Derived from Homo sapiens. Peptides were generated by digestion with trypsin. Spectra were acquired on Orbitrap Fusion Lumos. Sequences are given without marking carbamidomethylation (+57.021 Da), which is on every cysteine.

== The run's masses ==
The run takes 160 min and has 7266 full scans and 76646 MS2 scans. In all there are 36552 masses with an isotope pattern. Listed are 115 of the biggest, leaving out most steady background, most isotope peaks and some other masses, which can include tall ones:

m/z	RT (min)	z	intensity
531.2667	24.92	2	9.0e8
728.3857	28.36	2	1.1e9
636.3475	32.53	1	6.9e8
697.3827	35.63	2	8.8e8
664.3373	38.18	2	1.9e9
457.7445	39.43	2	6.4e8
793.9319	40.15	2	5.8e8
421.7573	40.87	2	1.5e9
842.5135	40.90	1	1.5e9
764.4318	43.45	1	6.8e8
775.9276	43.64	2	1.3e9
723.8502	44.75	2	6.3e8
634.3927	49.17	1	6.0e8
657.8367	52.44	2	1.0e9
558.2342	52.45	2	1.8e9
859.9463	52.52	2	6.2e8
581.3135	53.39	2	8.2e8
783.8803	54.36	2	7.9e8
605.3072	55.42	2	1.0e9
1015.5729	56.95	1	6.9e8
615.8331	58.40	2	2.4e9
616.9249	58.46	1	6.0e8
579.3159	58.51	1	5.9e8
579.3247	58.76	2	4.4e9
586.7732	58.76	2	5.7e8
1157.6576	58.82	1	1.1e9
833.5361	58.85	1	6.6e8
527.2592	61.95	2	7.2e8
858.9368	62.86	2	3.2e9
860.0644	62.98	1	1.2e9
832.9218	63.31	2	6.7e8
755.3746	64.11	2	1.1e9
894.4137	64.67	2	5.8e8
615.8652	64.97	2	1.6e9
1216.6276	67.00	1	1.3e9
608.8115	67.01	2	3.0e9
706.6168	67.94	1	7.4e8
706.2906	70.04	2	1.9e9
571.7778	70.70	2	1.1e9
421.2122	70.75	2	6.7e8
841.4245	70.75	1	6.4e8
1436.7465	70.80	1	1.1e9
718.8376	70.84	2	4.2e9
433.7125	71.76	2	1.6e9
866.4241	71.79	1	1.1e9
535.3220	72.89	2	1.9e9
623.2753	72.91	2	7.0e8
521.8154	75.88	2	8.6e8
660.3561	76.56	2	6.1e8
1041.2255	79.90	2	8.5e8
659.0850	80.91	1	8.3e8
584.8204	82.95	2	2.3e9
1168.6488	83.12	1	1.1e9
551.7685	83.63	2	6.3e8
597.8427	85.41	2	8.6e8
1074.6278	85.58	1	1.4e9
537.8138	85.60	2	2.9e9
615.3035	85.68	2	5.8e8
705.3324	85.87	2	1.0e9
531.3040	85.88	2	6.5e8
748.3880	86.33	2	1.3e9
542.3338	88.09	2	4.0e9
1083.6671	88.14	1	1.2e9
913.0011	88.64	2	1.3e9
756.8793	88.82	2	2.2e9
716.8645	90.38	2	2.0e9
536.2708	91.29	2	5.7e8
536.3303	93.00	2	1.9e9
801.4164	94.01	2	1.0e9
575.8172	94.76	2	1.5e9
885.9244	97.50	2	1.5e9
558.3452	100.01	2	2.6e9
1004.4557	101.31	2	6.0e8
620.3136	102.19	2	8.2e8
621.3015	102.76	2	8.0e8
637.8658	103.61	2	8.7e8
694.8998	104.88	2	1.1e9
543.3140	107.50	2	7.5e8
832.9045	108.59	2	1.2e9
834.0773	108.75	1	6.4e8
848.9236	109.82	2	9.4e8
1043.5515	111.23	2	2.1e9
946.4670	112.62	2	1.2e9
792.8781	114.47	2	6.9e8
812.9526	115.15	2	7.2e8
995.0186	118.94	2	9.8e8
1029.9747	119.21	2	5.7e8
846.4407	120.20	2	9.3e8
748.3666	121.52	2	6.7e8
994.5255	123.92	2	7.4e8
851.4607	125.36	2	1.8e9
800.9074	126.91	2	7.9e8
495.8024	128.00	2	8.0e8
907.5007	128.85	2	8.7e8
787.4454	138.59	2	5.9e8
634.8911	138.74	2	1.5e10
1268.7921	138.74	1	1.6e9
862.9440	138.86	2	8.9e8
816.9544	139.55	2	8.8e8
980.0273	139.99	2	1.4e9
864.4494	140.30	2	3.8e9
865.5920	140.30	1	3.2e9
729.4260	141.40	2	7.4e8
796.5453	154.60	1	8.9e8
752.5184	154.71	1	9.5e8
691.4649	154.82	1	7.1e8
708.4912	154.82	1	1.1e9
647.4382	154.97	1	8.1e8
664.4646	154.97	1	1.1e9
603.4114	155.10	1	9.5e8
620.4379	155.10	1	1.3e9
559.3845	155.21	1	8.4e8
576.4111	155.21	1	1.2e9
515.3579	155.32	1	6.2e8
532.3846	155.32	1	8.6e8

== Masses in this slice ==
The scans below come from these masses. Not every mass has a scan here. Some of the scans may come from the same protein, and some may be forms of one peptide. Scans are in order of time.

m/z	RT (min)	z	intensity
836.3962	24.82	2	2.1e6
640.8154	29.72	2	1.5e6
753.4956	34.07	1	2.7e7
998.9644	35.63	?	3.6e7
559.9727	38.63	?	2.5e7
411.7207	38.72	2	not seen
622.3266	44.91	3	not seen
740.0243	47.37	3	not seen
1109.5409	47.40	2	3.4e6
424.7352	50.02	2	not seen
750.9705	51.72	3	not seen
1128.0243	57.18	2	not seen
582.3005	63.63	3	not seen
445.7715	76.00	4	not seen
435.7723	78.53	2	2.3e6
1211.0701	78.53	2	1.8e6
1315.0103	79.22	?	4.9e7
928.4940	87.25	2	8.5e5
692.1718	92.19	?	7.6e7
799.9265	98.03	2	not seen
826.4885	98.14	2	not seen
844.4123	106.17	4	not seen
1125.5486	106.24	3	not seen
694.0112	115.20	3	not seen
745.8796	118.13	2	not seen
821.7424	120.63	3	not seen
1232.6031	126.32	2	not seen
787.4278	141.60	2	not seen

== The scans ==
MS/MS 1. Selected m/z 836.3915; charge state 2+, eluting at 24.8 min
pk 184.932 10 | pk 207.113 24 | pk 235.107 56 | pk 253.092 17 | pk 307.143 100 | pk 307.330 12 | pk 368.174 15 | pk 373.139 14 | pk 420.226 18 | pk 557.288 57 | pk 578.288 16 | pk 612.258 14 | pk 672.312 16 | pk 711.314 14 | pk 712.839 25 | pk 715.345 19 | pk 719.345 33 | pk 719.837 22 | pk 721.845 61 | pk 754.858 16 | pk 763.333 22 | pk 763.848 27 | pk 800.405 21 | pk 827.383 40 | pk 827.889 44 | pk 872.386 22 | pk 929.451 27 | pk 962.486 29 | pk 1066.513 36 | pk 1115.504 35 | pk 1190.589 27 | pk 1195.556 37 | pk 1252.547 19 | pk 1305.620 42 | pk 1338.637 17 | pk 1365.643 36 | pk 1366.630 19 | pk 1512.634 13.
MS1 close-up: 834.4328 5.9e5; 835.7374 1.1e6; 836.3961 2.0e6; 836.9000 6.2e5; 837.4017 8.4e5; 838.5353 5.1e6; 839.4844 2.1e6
Fragment ions: y2 +CK = 307.14 | y3 +L = 420.23 | y4 +H = 557.29 | y5 +D = 672.31 | y6 +K = 800.41 | y7 +E = 929.45 | y8 +H = 1066.51 | y9 +E = 1195.56 | y11(2+) +LE = 719.35 | y12(2+) +A = 754.86 | b2 +YA = 235.11 | b7 = 872.39 | b9 +KD = 1115.50 | b10 +H = 1252.55 | b11 +L = 1365.64 | b12(2+) +C = 763.33 | a2 = 207.11 | precursor-18(2+) = 827.38 | precursor-17(2+) = 827.89 | internal-DH = 253.09
Top candidate: YALEEHEKDHLCK - very high, 99%
Protein: Protein unc-13 homolog B (UNC13B, O14795)

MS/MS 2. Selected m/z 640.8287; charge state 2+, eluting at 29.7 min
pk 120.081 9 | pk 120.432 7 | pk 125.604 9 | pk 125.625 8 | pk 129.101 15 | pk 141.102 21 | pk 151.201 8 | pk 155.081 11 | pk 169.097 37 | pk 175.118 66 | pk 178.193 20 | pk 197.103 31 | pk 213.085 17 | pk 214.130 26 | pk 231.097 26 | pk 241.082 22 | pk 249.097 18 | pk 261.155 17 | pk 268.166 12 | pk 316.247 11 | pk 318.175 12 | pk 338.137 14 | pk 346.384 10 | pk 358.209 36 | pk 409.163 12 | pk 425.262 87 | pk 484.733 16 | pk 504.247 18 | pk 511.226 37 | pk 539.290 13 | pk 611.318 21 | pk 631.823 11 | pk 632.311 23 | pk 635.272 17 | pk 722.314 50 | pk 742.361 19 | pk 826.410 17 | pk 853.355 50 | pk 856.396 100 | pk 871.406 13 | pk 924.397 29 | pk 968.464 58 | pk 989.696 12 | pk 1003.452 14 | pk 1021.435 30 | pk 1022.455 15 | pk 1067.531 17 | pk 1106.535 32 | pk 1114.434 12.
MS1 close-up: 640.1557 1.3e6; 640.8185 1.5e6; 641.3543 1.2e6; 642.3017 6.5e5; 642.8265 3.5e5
Fragment ions: y1 +R = 175.12 | y3 +LH = 425.26 | y5 +AD = 611.32 | y6 +M = 742.36 | y7 +E = 871.41 | y8 +P = 968.46 | y8(2+) = 484.73 | y9 +V = 1067.53 | b2 +GR = 214.13 | b5 +VPE = 539.29 | b8 +MAD = 856.40 | b10 +LH = 1106.54 | b2-17 = 197.10 | precursor-18(2+) = 631.82 | precursor-17(2+) = 632.31
Top candidate: GRVPEMADLHR - very high, 99%
Protein: Superkiller complex protein 2 (SKIC2, Q15477)

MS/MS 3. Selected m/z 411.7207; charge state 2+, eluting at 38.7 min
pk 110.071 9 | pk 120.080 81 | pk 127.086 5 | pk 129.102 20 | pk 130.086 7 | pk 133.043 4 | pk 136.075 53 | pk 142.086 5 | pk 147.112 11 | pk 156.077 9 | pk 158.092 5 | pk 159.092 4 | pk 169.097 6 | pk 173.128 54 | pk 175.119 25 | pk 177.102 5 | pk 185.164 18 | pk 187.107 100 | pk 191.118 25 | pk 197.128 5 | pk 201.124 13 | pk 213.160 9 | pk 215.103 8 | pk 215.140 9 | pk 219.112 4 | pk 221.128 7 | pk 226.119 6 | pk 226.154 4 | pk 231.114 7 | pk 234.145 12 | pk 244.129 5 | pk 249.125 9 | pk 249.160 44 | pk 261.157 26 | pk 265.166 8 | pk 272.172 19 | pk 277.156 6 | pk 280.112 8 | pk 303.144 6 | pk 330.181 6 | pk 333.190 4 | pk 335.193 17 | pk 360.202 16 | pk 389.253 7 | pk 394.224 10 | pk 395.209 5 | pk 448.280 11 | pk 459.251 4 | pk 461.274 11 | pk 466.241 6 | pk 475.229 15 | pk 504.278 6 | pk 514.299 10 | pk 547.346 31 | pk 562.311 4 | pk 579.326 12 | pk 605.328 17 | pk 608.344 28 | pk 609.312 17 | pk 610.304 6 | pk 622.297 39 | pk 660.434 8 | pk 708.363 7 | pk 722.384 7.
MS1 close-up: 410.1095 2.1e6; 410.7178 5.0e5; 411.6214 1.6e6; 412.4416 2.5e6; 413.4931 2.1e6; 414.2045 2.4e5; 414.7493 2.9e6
Fragment ions: y1 +K = 147.11 | y2 +N = 261.16 | y4 +TV = 461.27 | y5 +F = 608.34 | b2 +DV = 215.10 | y1-18 = 129.10 | y1-17 = 130.09 | y2-17 = 244.13 | a2 = 187.11 | F immonium = 120.08
Top candidate: DVFTVNK - moderate, 80%
Protein: Protein unc-13 homolog B (UNC13B, O14795), if the peptide is right

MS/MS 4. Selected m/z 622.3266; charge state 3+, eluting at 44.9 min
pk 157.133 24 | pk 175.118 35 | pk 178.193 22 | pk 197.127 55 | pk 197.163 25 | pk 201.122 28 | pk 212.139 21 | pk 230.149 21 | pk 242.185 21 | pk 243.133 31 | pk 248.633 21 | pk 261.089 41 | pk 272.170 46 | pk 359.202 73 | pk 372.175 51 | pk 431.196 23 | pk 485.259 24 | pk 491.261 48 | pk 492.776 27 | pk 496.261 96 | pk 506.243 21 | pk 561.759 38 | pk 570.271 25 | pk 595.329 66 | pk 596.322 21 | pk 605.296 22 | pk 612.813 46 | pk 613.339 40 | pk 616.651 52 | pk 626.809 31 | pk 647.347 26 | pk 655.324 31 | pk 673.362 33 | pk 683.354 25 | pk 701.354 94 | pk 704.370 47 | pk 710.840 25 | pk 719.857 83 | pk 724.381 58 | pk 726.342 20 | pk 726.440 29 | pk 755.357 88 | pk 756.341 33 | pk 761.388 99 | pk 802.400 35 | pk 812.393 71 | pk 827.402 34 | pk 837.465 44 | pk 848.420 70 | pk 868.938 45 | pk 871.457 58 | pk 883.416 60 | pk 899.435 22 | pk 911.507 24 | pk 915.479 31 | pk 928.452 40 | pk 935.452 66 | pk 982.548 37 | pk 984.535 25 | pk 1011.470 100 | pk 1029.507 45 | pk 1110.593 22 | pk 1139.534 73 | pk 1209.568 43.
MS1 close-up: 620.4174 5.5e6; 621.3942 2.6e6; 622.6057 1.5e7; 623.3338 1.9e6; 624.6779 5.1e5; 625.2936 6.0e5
Fragment ions: y1 +R = 175.12 | y2 +P = 272.17 | y3 +S = 359.20 | y4 +H = 496.26 | y4(2+) = 248.63 | y5 +V = 595.33 | y6 +C = 755.36 | y7 +Q = 883.42 | y9 +GA = 1011.47 | y9(2+) = 506.24 | y10 +Q = 1139.53 | y10(2+) = 570.27 | y11(2+) +I = 626.81 | y12(2+) +L = 683.35 | y14(2+) +EE = 812.39 | y15(2+) +L = 868.94 | b2 +KL = 242.19 | b6 = 726.44 | b8 +QG = 911.51 | b9 +A = 982.55 | b10 +Q = 1110.59 | y10-17(2+) = 561.76 | b5-17 = 596.32 | b7-17 = 837.47 | precursor-17(3+) = 616.65 | internal-LE = 243.13 | internal-LEE = 372.18 | internal-LEEL = 485.26
Top candidate: KLEELIQGAQCVHSPR - very high, 99%
Protein: Superkiller complex protein 2 (SKIC2, Q15477)

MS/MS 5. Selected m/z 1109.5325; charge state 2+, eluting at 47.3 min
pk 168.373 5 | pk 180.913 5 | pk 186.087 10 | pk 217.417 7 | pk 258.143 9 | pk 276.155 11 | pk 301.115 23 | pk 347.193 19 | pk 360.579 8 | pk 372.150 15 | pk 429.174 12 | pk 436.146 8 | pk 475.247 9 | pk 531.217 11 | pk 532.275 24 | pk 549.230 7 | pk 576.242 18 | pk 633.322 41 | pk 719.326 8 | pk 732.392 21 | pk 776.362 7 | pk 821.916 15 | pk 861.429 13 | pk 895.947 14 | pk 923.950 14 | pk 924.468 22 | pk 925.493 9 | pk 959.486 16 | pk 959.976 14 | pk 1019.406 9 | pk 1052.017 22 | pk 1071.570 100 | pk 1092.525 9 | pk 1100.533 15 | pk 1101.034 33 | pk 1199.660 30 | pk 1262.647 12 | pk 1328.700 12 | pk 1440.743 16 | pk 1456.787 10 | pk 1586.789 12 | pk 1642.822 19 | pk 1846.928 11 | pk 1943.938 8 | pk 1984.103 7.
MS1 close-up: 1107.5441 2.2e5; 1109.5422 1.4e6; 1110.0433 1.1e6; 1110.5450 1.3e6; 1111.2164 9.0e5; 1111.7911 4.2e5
Fragment ions: y2 +EK = 276.16 | y3 +A = 347.19 | y4 +Q = 475.25 | y5 +G = 532.28 | y6 +T = 633.32 | y7 +V = 732.39 | y8 +E = 861.43 | y10 +PL = 1071.57 | y11 +K = 1199.66 | y12 +E = 1328.70 | y13 +Q = 1456.79 | y15 +GE = 1642.82 | y15(2+) = 821.92 | y17 +GF = 1846.93 | y17(2+) = 923.95 | y18(2+) +A = 959.49 | y20(2+) +GQ = 1052.02 | b3 +DGQ = 301.12 | b4 +A = 372.15 | b5 +G = 429.17 | b6 +F = 576.24 | b10 = 1019.41 | y2-18 = 258.14 | precursor-18(2+) = 1100.53 | precursor-17(2+) = 1101.03 | internal-GQ = 186.09
Top candidate: DGQAGFGEQEKPLEVTGQAEK - very high, 99%
Protein: Protein unc-13 homolog B (UNC13B, O14795)

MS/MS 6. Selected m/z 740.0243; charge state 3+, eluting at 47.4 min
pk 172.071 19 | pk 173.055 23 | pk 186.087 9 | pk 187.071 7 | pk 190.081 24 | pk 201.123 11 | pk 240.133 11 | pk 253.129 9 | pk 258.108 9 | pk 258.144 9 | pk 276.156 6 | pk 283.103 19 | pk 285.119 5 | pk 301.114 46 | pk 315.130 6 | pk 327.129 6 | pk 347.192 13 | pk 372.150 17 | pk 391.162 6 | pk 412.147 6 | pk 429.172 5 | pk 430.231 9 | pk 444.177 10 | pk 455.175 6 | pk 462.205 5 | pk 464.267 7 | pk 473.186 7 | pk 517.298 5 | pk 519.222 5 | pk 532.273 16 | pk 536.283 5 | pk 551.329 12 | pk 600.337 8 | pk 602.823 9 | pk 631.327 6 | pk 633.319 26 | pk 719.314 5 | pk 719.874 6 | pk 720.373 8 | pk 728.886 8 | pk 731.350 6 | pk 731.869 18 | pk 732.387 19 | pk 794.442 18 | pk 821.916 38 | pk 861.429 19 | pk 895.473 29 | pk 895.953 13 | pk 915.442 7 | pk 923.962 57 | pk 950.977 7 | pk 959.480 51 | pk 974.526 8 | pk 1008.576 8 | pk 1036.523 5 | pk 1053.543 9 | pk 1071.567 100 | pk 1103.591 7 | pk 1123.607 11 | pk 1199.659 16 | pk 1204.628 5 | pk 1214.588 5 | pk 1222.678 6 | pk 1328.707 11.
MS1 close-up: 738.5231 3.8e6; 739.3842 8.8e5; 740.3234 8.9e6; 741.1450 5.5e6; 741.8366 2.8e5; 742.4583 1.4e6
The same neutral mass as scan 5, at another charge and at about the same time. The peaks in common include scan 5's y7, y8, y10, y11, y12, y15(2+), y17(2+) and y18(2+).
Fragment ions: y2 +EK = 276.16 | y3 +A = 347.19 | y5 +GQ = 532.27 | y6 +T = 633.32 | y7 +V = 732.39 | y8 +E = 861.43 | y10 +PL = 1071.57 | y10(2+) = 536.28 | y11 +K = 1199.66 | y11(2+) = 600.34 | y12 +E = 1328.71 | y13(2+) +Q = 728.89 | y15(2+) +GE = 821.92 | y17(2+) +GF = 923.96 | y18(2+) +A = 959.48 | b2 +DG = 173.06 | b3 +Q = 301.11 | b4 +A = 372.15 | b5 +G = 429.17 | y2-18 = 258.14 | y13-18(2+) = 719.87 | y13-17(2+) = 720.37 | y17-17(2+) = 915.44 | b3-18 = 283.10 | b5-17 = 412.15 | internal-GQ = 186.09 | internal-GE = 187.07 | internal-VT = 201.12 | internal-EQ = 258.11 | internal-GEQ = 315.13 | internal-GFGE = 391.16
Top candidate: DGQAGFGEQEKPLEVTGQAEK - very high, 99%
Protein: Protein unc-13 homolog B (UNC13B, O14795)
Probable second peptide in the scan: EEVDLTGSVPVHAK, 2+, precursor 740.88. Ions: b4 = 473.19 | y5 = 551.33 | y10 = 1008.58 | y11 = 1123.61 | y12 = 1222.68

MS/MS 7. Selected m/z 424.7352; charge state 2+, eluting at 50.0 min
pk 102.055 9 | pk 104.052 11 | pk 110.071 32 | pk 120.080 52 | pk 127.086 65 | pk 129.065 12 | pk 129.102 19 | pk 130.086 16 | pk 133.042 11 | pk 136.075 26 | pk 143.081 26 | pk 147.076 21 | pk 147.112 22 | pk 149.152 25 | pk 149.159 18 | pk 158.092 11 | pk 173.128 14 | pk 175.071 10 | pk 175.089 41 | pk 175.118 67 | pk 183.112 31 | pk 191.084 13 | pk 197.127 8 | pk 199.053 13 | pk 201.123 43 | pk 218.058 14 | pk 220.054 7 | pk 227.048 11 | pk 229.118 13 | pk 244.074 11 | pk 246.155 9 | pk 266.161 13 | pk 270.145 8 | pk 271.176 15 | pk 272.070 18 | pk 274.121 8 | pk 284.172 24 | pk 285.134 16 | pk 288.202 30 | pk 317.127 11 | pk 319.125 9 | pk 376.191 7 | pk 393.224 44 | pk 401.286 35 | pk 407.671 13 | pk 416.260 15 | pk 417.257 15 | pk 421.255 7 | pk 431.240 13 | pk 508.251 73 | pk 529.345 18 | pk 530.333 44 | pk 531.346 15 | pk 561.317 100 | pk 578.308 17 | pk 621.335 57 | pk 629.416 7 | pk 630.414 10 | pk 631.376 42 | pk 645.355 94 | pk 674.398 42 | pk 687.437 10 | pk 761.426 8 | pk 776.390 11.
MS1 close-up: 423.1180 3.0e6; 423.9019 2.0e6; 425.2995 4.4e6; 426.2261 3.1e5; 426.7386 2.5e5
Fragment ions: y1 +R = 175.12 | y2 +L = 288.20 | y3 +L = 401.29 | y4 +C = 561.32 | y5 +I = 674.40 | y6 +S = 761.43 | b2 +SS = 175.07 | y1-17 = 158.09 | y2-17 = 271.18 | b3-18 = 270.15 | a2 = 147.08 | C(cam) immonium = 133.04
Top candidate: SSICLLR - very high, 98%
Protein: Cell division cycle protein 16 homolog (CDC16, Q13042) (or a close relative)

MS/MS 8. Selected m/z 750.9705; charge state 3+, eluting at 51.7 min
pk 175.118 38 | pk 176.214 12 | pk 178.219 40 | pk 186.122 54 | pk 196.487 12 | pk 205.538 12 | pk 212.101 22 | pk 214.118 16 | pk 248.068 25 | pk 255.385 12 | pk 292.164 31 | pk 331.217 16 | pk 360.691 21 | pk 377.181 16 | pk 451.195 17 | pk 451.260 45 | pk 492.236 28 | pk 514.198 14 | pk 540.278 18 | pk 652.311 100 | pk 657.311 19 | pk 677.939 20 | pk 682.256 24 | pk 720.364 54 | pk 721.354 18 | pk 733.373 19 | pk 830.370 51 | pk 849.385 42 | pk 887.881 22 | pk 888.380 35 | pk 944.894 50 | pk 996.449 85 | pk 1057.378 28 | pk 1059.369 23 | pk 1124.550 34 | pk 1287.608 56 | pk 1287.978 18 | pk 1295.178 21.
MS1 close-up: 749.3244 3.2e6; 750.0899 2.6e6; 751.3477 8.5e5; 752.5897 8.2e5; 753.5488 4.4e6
Fragment ions: y1 +R = 175.12 | y2 +R = 331.22 | y5(2+) +YPE = 360.69 | y10(2+) = 657.31 | y13(2+) +SMQ = 830.37 | y14(2+) +D = 887.88 | y15(2+) +N = 944.89 | y4-17 = 540.28 | y14(2+)+i = 888.38
Top candidate: DSCNDSMQSYDLDYPERR - high, 90%
Protein: Protein unc-13 homolog B (UNC13B, O14795)
Probable second peptide in the scan: NVYKFELDTSER, 2+, precursor 750.87. Ions: b2 = 214.12 | b3 = 377.18 | y4 = 492.24 | y7 = 849.39 | y8 = 996.45 | y9 = 1124.55 | y10 = 1287.61

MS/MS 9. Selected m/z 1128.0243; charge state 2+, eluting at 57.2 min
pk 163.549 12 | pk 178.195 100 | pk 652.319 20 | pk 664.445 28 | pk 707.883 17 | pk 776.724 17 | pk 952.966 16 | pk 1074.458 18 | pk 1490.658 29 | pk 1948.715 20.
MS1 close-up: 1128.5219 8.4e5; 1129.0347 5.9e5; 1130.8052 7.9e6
Fragment ions: y6 = 652.32 | b10 = 1074.46 | b14 = 1490.66
Top candidate: GRCDEQASGLTSLDLTTSSEK - low, 60%
Protein: Superkiller complex protein 2 (SKIC2, Q15477), if the peptide is right

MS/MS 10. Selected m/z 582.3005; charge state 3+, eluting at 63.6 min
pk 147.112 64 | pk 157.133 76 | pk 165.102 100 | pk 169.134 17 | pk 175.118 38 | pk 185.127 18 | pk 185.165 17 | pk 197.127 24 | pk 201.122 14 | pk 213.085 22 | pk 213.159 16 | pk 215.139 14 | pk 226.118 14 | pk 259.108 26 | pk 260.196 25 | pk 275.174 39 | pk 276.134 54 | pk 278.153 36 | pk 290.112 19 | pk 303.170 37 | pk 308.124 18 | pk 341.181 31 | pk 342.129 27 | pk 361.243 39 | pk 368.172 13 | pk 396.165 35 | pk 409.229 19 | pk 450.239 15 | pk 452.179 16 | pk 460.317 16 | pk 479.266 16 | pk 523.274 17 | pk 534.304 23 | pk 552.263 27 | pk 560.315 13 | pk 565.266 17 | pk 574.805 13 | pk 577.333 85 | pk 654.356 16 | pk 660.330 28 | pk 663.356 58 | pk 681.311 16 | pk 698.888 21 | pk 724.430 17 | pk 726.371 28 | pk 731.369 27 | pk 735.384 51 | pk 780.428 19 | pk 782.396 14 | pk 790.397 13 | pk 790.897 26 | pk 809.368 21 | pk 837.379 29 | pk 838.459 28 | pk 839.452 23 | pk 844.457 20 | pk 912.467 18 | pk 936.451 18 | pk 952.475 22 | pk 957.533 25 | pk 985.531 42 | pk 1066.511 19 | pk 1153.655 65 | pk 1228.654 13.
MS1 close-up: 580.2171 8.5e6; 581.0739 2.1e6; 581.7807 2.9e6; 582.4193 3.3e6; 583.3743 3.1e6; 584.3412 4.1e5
Fragment ions: y1 +K = 147.11 | y2 +L = 260.20 | y3 +T = 361.24 | y4 +V = 460.32 | y6 +TY = 724.43 | y7 +N = 838.46 | y8 +F = 985.53 | y10 +DK = 1228.65 | y11(2+) +P = 663.36 | y13(2+) +GS = 735.38 | b2 +FQ = 276.13 | y11-18(2+) = 654.36 | y13-18(2+) = 726.37 | b2-17 = 259.11 | b14-18(2+) = 790.90 | internal-PDK = 341.18
Top candidate: FQGSPDKFNTYVTLK - very high, 99%
Protein: Protein unc-13 homolog B (UNC13B, O14795)

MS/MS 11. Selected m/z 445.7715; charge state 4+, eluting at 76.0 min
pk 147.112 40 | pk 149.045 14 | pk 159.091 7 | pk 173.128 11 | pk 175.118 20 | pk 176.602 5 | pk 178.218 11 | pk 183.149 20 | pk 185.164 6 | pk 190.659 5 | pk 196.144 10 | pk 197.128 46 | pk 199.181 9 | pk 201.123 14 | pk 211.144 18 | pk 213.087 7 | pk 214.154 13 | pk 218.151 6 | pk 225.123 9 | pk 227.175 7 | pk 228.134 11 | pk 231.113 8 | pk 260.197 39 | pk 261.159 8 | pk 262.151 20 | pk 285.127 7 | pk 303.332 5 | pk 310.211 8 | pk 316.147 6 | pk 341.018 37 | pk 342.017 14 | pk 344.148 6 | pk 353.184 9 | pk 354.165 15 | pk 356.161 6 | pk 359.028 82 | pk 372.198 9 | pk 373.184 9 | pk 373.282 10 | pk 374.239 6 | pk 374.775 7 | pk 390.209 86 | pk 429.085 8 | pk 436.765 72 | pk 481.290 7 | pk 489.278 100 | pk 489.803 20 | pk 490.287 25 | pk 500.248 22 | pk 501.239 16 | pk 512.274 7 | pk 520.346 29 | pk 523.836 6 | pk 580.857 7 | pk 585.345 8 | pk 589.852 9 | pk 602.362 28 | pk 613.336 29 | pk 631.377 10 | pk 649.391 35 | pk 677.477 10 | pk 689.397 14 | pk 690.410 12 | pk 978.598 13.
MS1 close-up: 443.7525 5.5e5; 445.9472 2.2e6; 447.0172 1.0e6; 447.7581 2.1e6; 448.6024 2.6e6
Fragment ions: y1 +R = 175.12 | y2 +S = 262.15 | y3 +Q = 390.21 | y4 +V = 489.28 | y5 +L = 602.36 | y6 +S = 689.40 | b6 = 677.48 | b9 +VSD = 978.60 | b9(2+) = 489.80 | y3-18 = 372.20 | y3-17 = 373.18 | b9-17(2+) = 481.29 | b11-18(2+) = 580.86 | internal-PLV = 310.21 | internal-PLVSD = 512.27 | internal-PLPLV = 520.35
Top candidate: KKPLPLVSDLSLVQSR - very high, 99%
Protein: Protein unc-13 homolog B (UNC13B, O14795)

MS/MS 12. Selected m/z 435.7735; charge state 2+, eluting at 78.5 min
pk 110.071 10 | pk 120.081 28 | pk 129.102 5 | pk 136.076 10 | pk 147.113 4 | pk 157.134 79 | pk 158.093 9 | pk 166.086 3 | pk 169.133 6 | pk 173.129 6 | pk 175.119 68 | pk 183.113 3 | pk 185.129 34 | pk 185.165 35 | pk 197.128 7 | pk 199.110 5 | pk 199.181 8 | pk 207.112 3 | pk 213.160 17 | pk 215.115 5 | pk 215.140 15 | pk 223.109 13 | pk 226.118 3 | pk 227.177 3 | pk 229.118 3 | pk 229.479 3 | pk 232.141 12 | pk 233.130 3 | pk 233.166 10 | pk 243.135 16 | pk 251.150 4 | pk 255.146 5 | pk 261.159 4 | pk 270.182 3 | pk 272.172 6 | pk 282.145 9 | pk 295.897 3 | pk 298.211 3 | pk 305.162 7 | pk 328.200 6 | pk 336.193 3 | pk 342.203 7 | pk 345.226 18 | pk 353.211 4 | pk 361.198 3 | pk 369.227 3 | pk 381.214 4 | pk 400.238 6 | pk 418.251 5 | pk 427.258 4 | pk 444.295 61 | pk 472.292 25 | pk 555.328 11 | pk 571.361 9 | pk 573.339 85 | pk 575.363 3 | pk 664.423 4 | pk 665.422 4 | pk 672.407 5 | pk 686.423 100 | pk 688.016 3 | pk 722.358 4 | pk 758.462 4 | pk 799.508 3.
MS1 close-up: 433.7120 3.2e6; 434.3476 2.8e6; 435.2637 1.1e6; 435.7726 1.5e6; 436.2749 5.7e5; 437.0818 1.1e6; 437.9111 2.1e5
Fragment ions: y1 +R = 175.12 | y2 +G = 232.14 | y3 +L = 345.23 | y4 +V = 444.30 | y5 +E = 573.34 | y6 +L = 686.42 | y7 +L = 799.51 | b2 +AL = 185.13 | b3 +L = 298.21 | b4 +E = 427.26 | y1-17 = 158.09 | y2-17 = 215.12 | y3-17 = 328.20 | y5-18 = 555.33 | a2 = 157.13 | internal-VL-28 = 185.17 | internal-LL-28 = 199.18 | internal-VL = 213.16 | internal-LE-28 = 215.14 | internal-LL = 227.18 | internal-EV = 229.12 | internal-LE = 243.14 | internal-VLG = 270.18 | internal-LEV = 342.20
Top candidate: ALLEVLGR - very high, 99%
Protein: Hydroxyacylglutathione hydrolase, mitochondrial (HAGH, Q16775)

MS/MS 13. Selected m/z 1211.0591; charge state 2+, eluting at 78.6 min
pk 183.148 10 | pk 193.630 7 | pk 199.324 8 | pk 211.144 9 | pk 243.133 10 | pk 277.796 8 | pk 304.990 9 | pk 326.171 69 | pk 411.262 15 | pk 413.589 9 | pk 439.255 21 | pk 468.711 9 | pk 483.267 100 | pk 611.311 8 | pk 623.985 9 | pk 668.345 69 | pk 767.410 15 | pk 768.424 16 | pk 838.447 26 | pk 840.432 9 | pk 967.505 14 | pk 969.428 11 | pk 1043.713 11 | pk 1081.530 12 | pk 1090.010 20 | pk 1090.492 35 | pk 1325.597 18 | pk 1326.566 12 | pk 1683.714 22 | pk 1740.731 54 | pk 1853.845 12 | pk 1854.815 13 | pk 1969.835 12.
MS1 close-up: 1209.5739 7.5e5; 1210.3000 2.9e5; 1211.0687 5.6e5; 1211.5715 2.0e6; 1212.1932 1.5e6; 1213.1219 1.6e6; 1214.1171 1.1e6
Fragment ions: y5 = 483.27 | y7 +GQ = 668.35 | y8 +V = 767.41 | y9 +A = 838.45 | y10 +E = 967.51 | y11 +N = 1081.53 | y13 +DE = 1325.60 | y17 = 1683.71 | y18 +G = 1740.73 | y19 +L = 1853.85 | y22(2+) +PLD = 1090.01 | b2 +LE = 243.13 | internal-PL-28 = 183.15 | internal-PL = 211.14 | internal-PLD = 326.17 | internal-PLDL = 439.26
Top candidate: LEPLDLGGGDEDENEAVGQPGGPR - high, 90%
Protein: Superkiller complex protein 2 (SKIC2, Q15477)

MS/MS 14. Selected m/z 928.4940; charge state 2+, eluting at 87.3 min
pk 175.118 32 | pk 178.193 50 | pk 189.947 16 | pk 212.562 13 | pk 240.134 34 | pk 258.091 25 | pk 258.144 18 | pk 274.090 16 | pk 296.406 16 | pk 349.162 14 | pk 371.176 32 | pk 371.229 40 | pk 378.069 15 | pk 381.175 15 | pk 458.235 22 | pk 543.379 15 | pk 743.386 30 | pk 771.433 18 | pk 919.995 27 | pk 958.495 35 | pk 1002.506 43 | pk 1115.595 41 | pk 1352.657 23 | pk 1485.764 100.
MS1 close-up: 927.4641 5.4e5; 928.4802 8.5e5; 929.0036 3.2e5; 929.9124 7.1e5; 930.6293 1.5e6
Fragment ions: y1 +R = 175.12 | y8 = 1002.51 | y9 +L = 1115.60 | y12 +PCI = 1485.76 | y12(2+) = 743.39 | b2 +EK = 258.14 | b3 +L = 371.23 | b2-18 = 240.13 | internal-PC = 258.09 | internal-LPC = 371.18
Top candidate: EKLPCILMNNVQQLR - high, 90%
Protein: Protein unc-13 homolog B (UNC13B, O14795)

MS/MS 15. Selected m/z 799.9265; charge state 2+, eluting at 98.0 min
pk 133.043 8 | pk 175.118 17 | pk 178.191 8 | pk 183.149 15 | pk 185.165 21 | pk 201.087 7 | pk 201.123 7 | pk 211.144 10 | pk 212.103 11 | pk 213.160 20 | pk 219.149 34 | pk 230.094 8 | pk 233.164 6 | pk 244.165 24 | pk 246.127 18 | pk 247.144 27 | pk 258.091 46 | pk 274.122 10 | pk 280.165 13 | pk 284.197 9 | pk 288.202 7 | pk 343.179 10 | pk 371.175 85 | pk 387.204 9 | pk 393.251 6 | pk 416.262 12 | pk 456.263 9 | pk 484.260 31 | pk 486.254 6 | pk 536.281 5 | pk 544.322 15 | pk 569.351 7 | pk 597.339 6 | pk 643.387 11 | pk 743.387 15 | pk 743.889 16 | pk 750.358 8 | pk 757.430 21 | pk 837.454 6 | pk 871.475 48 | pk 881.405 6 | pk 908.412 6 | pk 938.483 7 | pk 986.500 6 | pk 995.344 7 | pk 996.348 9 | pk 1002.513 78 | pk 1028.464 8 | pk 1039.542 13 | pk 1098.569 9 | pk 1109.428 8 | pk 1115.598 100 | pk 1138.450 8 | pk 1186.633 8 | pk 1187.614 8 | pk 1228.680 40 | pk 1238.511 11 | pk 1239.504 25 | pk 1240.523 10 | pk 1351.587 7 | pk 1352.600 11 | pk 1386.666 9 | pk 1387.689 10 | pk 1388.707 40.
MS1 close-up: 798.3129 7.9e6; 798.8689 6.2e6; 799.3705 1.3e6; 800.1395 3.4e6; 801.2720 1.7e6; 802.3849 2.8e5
Against scan 14, this peptide measures about 257.13 Da lighter. Shared peaks include scan 14's y1, y8, y9 and y12(2+).
Fragment ions: y1 +R = 175.12 | y2 +L = 288.20 | y3 +Q = 416.26 | y4 +Q = 544.32 | y5 +V = 643.39 | y6 +N = 757.43 | y7 +N = 871.48 | y8 +M = 1002.51 | y9 +L = 1115.60 | y10 +I = 1228.68 | y11 +C = 1388.71 | y12(2+) +P = 743.39 | b2 +LP = 211.14 | b3 +C = 371.18 | b4 +I = 484.26 | b5 +L = 597.34 | y9-17 = 1098.57 | a2 = 183.15 | a3 = 343.18 | a4 = 456.26 | a5 = 569.35 | internal-PC-28 = 230.09 | internal-CI-28 = 246.13 | internal-PC = 258.09 | internal-CI = 274.12 | internal-CIL = 387.20 | C(cam) immonium = 133.04 | y12(2+)+i = 743.89
Top candidate: LPCILMNNVQQLR - very high, 99%
Protein: Protein unc-13 homolog B (UNC13B, O14795)

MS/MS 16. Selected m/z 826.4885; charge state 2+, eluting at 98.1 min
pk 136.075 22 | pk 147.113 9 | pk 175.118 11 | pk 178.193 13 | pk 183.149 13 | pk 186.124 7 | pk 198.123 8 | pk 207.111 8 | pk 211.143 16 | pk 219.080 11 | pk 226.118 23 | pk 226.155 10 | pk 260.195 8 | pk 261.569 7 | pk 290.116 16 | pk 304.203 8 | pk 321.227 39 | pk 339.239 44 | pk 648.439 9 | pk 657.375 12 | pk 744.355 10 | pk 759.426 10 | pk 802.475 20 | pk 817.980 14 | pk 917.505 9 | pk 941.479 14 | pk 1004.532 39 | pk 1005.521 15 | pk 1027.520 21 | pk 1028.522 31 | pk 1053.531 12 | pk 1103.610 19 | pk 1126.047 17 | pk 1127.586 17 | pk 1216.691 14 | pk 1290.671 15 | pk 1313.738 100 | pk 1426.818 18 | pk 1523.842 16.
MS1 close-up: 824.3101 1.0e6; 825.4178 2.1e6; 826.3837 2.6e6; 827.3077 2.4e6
Fragment ions: y1 +R = 175.12 | y7 = 802.48 | y8 +D = 917.51 | y9 +S = 1004.53 | y10 +V = 1103.61 | y11 +L = 1216.69 | y12 +P = 1313.74 | y12(2+) = 657.38 | y13 +L = 1426.82 | b2 +KP = 226.16 | b3 +L = 339.24 | b6 +PLV = 648.44 | b3-18 = 321.23 | precursor-17(2+) = 817.98 | internal-PL-28 = 183.15 | internal-PL = 211.14
Top candidate: KPLPLVSDLSLVQSR - very high, 98%
Protein: Protein unc-13 homolog B (UNC13B, O14795)

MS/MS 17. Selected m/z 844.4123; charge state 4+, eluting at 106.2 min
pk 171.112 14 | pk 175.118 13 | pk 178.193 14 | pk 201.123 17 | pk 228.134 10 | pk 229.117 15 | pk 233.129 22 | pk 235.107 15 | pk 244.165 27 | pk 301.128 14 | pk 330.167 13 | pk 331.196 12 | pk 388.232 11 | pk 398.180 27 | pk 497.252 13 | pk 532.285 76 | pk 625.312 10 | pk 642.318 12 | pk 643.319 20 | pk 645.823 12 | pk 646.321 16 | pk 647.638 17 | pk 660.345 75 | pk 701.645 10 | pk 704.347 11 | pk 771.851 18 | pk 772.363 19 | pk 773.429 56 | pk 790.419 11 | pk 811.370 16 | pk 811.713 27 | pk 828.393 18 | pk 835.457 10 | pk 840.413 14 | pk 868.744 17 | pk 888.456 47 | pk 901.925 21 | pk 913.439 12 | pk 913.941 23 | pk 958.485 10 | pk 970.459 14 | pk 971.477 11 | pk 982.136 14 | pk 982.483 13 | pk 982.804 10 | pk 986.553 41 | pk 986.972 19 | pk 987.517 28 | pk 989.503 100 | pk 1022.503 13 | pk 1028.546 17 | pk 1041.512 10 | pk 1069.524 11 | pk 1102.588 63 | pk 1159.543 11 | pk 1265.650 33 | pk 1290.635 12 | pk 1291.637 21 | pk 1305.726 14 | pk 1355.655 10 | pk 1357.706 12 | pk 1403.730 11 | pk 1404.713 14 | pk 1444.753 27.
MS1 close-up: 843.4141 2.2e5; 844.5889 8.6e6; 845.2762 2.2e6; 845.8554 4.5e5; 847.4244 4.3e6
Fragment ions: y1 +R = 175.12 | y4 +GGV = 388.23 | y6 +GS = 532.29 | y7 +Q = 660.35 | y8 +I = 773.43 | y9 +D = 888.46 | y10 +T = 989.50 | y11 +L = 1102.59 | y12 +Y = 1265.65 | y22(2+) = 1290.64 | y25(3+) +HVQ = 982.14 | b2 +VA = 171.11 | b8 = 958.49 | b15(2+) = 913.44 | b16(2+) +F = 986.97 | y7-17 = 643.32 | b9-18 = 1041.51 | internal-DI-28 = 201.12 | internal-VQ = 228.13 | internal-DI = 229.12 | internal-YH = 301.13 | internal-LTD = 330.17 | internal-PYH = 398.18 | internal-PYHV = 497.25 | internal-PYHVQ = 625.31 | b15(2+)+i = 913.94
Top candidate: VAPYHVQYTCLHENLFHYLTDIQGSGGVR - very high, 99%
Protein: Protein unc-13 homolog B (UNC13B, O14795)

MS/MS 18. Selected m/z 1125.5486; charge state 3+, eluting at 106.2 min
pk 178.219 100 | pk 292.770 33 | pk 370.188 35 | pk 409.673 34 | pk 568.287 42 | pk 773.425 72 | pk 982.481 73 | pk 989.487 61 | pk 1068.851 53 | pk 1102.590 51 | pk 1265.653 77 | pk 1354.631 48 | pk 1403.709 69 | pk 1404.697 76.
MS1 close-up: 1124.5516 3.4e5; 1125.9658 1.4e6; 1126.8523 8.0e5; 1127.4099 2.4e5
Same neutral mass as scan 17, at another charge and at about the same time. Shared peaks include that scan's y8, y10, y11 and y12.
Fragment ions: y8 = 773.43 | y10 +TD = 989.49 | y11 +L = 1102.59 | y12 +Y = 1265.65 | y23(2+) = 1354.63 | y27(3+) = 1068.85 | b5 = 568.29
Top candidate: VAPYHVQYTCLHENLFHYLTDIQGSGGVR - low, 60%
Protein: Protein unc-13 homolog B (UNC13B, O14795), if the peptide is right

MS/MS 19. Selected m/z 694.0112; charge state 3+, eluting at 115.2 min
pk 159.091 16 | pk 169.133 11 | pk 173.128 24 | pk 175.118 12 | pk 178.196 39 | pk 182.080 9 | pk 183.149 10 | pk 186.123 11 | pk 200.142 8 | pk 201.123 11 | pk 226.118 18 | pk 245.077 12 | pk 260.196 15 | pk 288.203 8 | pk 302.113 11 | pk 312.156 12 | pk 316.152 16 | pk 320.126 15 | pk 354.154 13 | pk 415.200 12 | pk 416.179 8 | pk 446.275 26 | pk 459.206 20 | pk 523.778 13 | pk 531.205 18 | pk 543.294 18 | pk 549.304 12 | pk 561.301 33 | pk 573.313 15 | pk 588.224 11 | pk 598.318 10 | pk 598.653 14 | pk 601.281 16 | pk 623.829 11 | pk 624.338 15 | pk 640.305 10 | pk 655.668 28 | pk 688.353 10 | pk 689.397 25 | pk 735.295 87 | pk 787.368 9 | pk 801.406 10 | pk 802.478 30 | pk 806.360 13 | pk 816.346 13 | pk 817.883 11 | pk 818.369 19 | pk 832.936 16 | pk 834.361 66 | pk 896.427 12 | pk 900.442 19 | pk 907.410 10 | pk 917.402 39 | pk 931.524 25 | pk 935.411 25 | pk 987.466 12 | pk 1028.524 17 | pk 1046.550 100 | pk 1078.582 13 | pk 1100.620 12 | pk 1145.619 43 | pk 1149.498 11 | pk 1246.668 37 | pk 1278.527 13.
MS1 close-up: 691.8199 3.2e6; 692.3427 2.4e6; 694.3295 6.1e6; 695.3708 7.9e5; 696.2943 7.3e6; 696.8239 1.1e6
Fragment ions: y1 +R = 175.12 | y10 = 1145.62 | y10(2+) = 573.31 | y11 +T = 1246.67 | y11(2+) = 623.83 | y12(2+) +E = 688.35 | b2 +TV = 201.12 | b3 +Q(-nh3) = 312.16 | b8 = 834.36 | b9 +T = 935.41 | b9-18 = 917.40 | b9-18(2+) = 459.21 | a2 = 173.13
Top candidate: TVQ(-nh3)QHAGETDPVTTMRAVR - very low, 30%; alternatively TVQQ(-nh3)HAGETDPVTTMRAVR - very low, 5%
Protein: Hydroxyacylglutathione hydrolase, mitochondrial (HAGH, Q16775), if the peptide is right

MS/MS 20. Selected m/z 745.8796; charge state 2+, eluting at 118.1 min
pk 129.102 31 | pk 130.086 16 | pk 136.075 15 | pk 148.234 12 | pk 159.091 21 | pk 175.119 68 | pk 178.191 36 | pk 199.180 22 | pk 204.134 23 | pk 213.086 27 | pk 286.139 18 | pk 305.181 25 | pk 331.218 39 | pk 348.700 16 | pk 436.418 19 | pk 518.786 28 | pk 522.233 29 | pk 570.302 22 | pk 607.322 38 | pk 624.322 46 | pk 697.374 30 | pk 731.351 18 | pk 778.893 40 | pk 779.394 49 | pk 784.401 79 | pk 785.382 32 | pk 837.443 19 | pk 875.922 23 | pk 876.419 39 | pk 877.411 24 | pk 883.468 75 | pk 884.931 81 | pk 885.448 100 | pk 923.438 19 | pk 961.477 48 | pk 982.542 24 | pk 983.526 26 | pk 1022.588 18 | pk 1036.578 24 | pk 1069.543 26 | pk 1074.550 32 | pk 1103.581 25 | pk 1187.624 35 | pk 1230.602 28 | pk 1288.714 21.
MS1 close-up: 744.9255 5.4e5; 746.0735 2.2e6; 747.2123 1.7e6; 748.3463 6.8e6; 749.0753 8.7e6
Fragment ions: none
Top candidate: unidentified

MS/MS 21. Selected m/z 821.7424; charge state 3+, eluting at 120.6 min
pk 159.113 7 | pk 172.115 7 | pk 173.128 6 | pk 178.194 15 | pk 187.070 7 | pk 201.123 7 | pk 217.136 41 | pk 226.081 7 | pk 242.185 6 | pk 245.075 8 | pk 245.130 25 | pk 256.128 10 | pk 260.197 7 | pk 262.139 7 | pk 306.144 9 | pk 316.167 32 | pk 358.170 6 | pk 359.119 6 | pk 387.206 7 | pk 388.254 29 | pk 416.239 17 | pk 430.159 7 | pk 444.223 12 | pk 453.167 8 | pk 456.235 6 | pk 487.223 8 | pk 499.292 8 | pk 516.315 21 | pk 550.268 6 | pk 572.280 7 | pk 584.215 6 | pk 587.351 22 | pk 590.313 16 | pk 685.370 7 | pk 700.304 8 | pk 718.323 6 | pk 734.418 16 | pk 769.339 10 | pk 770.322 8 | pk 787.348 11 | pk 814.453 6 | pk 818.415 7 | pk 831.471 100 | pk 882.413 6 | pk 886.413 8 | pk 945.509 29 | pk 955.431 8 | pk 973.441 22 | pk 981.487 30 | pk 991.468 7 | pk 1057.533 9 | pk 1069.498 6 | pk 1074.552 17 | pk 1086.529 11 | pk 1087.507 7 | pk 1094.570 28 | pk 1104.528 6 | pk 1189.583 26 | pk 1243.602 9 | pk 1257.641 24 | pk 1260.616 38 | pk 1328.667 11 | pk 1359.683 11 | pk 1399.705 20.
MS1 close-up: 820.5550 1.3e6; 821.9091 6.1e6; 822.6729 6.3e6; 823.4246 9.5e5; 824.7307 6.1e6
Fragment ions: y2 +LK = 260.20 | y4 +GA = 388.25 | y5 +Q = 516.32 | y6 +A = 587.35 | y7 +F = 734.42 | y8 +P = 831.47 | y8(2+) = 416.24 | y9 +N = 945.51 | y10 +E = 1074.55 | y11 +D = 1189.58 | y12 +A = 1260.62 | y13 +V = 1359.68 | b4 = 358.17 | b8 = 718.32 | b12 = 1104.53 | y2-18 = 242.19 | y5-17 = 499.29 | y8-17 = 814.45 | y10-17 = 1057.53 | y12-17 = 1243.60 | b8-18 = 700.30 | b9-18 = 787.35 | b10-18 = 886.41 | b11-18 = 973.44 | b12-18 = 1086.53 | b12-17 = 1087.51 | a2 = 159.11 | internal-SL-28 = 173.13 | internal-AD = 187.07 | internal-SL = 201.12 | internal-DE = 245.08 | internal-PF = 245.13 | internal-PFA = 316.17 | internal-DEN = 359.12 | internal-ADEN = 430.16 | internal-PFAQ = 444.22 | internal-PFAQGA = 572.28
Top candidate: VSNGAGTMSVSLVADENPFAQGALK - very high, 99%
Protein: Gelsolin (GSN, P06396)

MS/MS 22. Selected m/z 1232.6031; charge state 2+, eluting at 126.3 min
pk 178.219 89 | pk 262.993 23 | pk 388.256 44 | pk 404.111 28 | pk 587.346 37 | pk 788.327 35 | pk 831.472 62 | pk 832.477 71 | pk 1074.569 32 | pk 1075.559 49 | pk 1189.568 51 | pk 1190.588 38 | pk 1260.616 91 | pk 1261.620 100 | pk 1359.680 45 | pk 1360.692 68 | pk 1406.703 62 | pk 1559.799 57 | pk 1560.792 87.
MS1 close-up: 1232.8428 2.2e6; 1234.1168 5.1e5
Fragment ions: y4 = 388.26 | y6 +AQ = 587.35 | y8 +PF = 831.47 | y10 +EN(deam) = 1075.56 | y11 +D = 1190.59 | y12 +A = 1261.62 | y13 +V = 1360.69 | y15 +SL = 1560.79 | b9-17 = 788.33
Top candidate: VSNGAGTMSVSLVADEN(deam)PFAQGALK - low, 45%; alternatively VSN(deam)GAGTMSVSLVADENPFAQGALK - low, 40%
Protein: Gelsolin (GSN, P06396)

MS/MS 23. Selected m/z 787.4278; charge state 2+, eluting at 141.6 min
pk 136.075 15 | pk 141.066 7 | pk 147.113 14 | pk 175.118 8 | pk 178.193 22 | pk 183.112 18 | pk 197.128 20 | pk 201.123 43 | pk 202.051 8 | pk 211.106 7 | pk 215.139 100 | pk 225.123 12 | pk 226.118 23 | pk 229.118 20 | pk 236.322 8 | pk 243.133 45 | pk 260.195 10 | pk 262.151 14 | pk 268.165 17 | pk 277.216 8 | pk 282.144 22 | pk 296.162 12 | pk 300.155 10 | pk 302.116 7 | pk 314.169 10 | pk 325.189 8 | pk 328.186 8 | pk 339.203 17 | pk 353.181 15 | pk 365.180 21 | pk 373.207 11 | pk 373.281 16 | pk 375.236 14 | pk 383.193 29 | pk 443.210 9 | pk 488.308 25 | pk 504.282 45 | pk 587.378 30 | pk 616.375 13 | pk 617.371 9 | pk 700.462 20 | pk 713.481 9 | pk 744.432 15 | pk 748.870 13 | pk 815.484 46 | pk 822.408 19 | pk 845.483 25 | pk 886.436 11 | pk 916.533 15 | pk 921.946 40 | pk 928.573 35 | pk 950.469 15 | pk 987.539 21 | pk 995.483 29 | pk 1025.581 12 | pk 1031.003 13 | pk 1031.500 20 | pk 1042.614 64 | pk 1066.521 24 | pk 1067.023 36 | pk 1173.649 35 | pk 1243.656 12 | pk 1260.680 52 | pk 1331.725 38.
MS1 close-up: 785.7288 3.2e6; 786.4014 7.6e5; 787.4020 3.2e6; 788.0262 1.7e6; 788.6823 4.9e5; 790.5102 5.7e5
Fragment ions: y1 +K = 147.11 | y2 +L = 260.20 | y3 +L = 373.28 | y4 +D = 488.31 | y5 +V = 587.38 | y6 +I = 700.46 | y7 +D = 815.48 | y8 +L = 928.57 | y9 +N = 1042.61 | y10 +M = 1173.65 | y11 +S = 1260.68 | y12 +A = 1331.73 | b2 +EL = 243.13 | b3 +A = 314.17 | y9-17 = 1025.58 | y11-17 = 1243.66 | b2-18 = 225.12 | b3-18 = 296.16 | b4-18 = 383.19 | a2 = 215.14 | internal-LD-28 = 201.12 | internal-LD = 229.12 | internal-DIV = 328.19 | internal-DIVD = 443.21
Top candidate: ELASMNLDIVDLLK - very high, 99%
Protein: Rho-related BTB domain-containing protein 3 (RHOBTB3, O94955)

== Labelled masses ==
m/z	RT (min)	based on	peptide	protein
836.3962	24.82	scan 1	YALEEHEKDHLCK	UNC13B
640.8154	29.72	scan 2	GRVPEMADLHR	SKIC2
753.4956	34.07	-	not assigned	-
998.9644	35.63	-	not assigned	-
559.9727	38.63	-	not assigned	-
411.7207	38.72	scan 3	DVFTVNK (uncertain)	UNC13B, if the peptide is right
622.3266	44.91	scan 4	KLEELIQGAQCVHSPR	SKIC2
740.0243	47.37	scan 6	DGQAGFGEQEKPLEVTGQAEK	UNC13B
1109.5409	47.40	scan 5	DGQAGFGEQEKPLEVTGQAEK	UNC13B
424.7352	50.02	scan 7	SSICLLR	CDC16 (or a close relative)
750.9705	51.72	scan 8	DSCNDSMQSYDLDYPERR	UNC13B
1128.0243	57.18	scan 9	GRCDEQASGLTSLDLTTSSEK (uncertain)	SKIC2, if the peptide is right
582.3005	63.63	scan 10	FQGSPDKFNTYVTLK	UNC13B
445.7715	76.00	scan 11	KKPLPLVSDLSLVQSR	UNC13B
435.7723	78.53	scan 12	ALLEVLGR	HAGH
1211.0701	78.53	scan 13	LEPLDLGGGDEDENEAVGQPGGPR	SKIC2
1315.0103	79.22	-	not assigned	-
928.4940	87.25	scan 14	EKLPCILMNNVQQLR	UNC13B
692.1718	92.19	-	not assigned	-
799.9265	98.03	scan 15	LPCILMNNVQQLR	UNC13B
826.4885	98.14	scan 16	KPLPLVSDLSLVQSR	UNC13B
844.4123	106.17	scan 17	VAPYHVQYTCLHENLFHYLTDIQGSGGVR	UNC13B
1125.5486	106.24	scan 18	VAPYHVQYTCLHENLFHYLTDIQGSGGVR (uncertain)	UNC13B, if the peptide is right
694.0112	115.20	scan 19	TVQ(-nh3)QHAGETDPVTTMRAVR (only a guess)	HAGH, if the peptide is right
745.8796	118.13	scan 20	not assigned	-
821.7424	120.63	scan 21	VSNGAGTMSVSLVADENPFAQGALK	GSN
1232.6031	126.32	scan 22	VSNGAGTMSVSLVADEN(deam)PFAQGALK (site uncertain)	GSN
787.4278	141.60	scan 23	ELASMNLDIVDLLK	RHOBTB3

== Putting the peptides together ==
- Scans 1, 5, 6, 8, 10, 11, 14, 15, 16 and 17: 9 peptides of Protein unc-13 homolog B (UNC13B, O14795). These scans cover residues 13-27, 234-251, 305-325, 422-437, 736-764, 1017-1029 and 1167-1181 of its 1591 residues. Scans 3 and 18 may belong here too.
- Scans 2, 4 and 13: 3 peptides of Superkiller complex protein 2 (SKIC2, Q15477). These scans cover residues 215-238, 721-731 and 1004-1019 of its 1246 residues. Scan 9 may belong here too.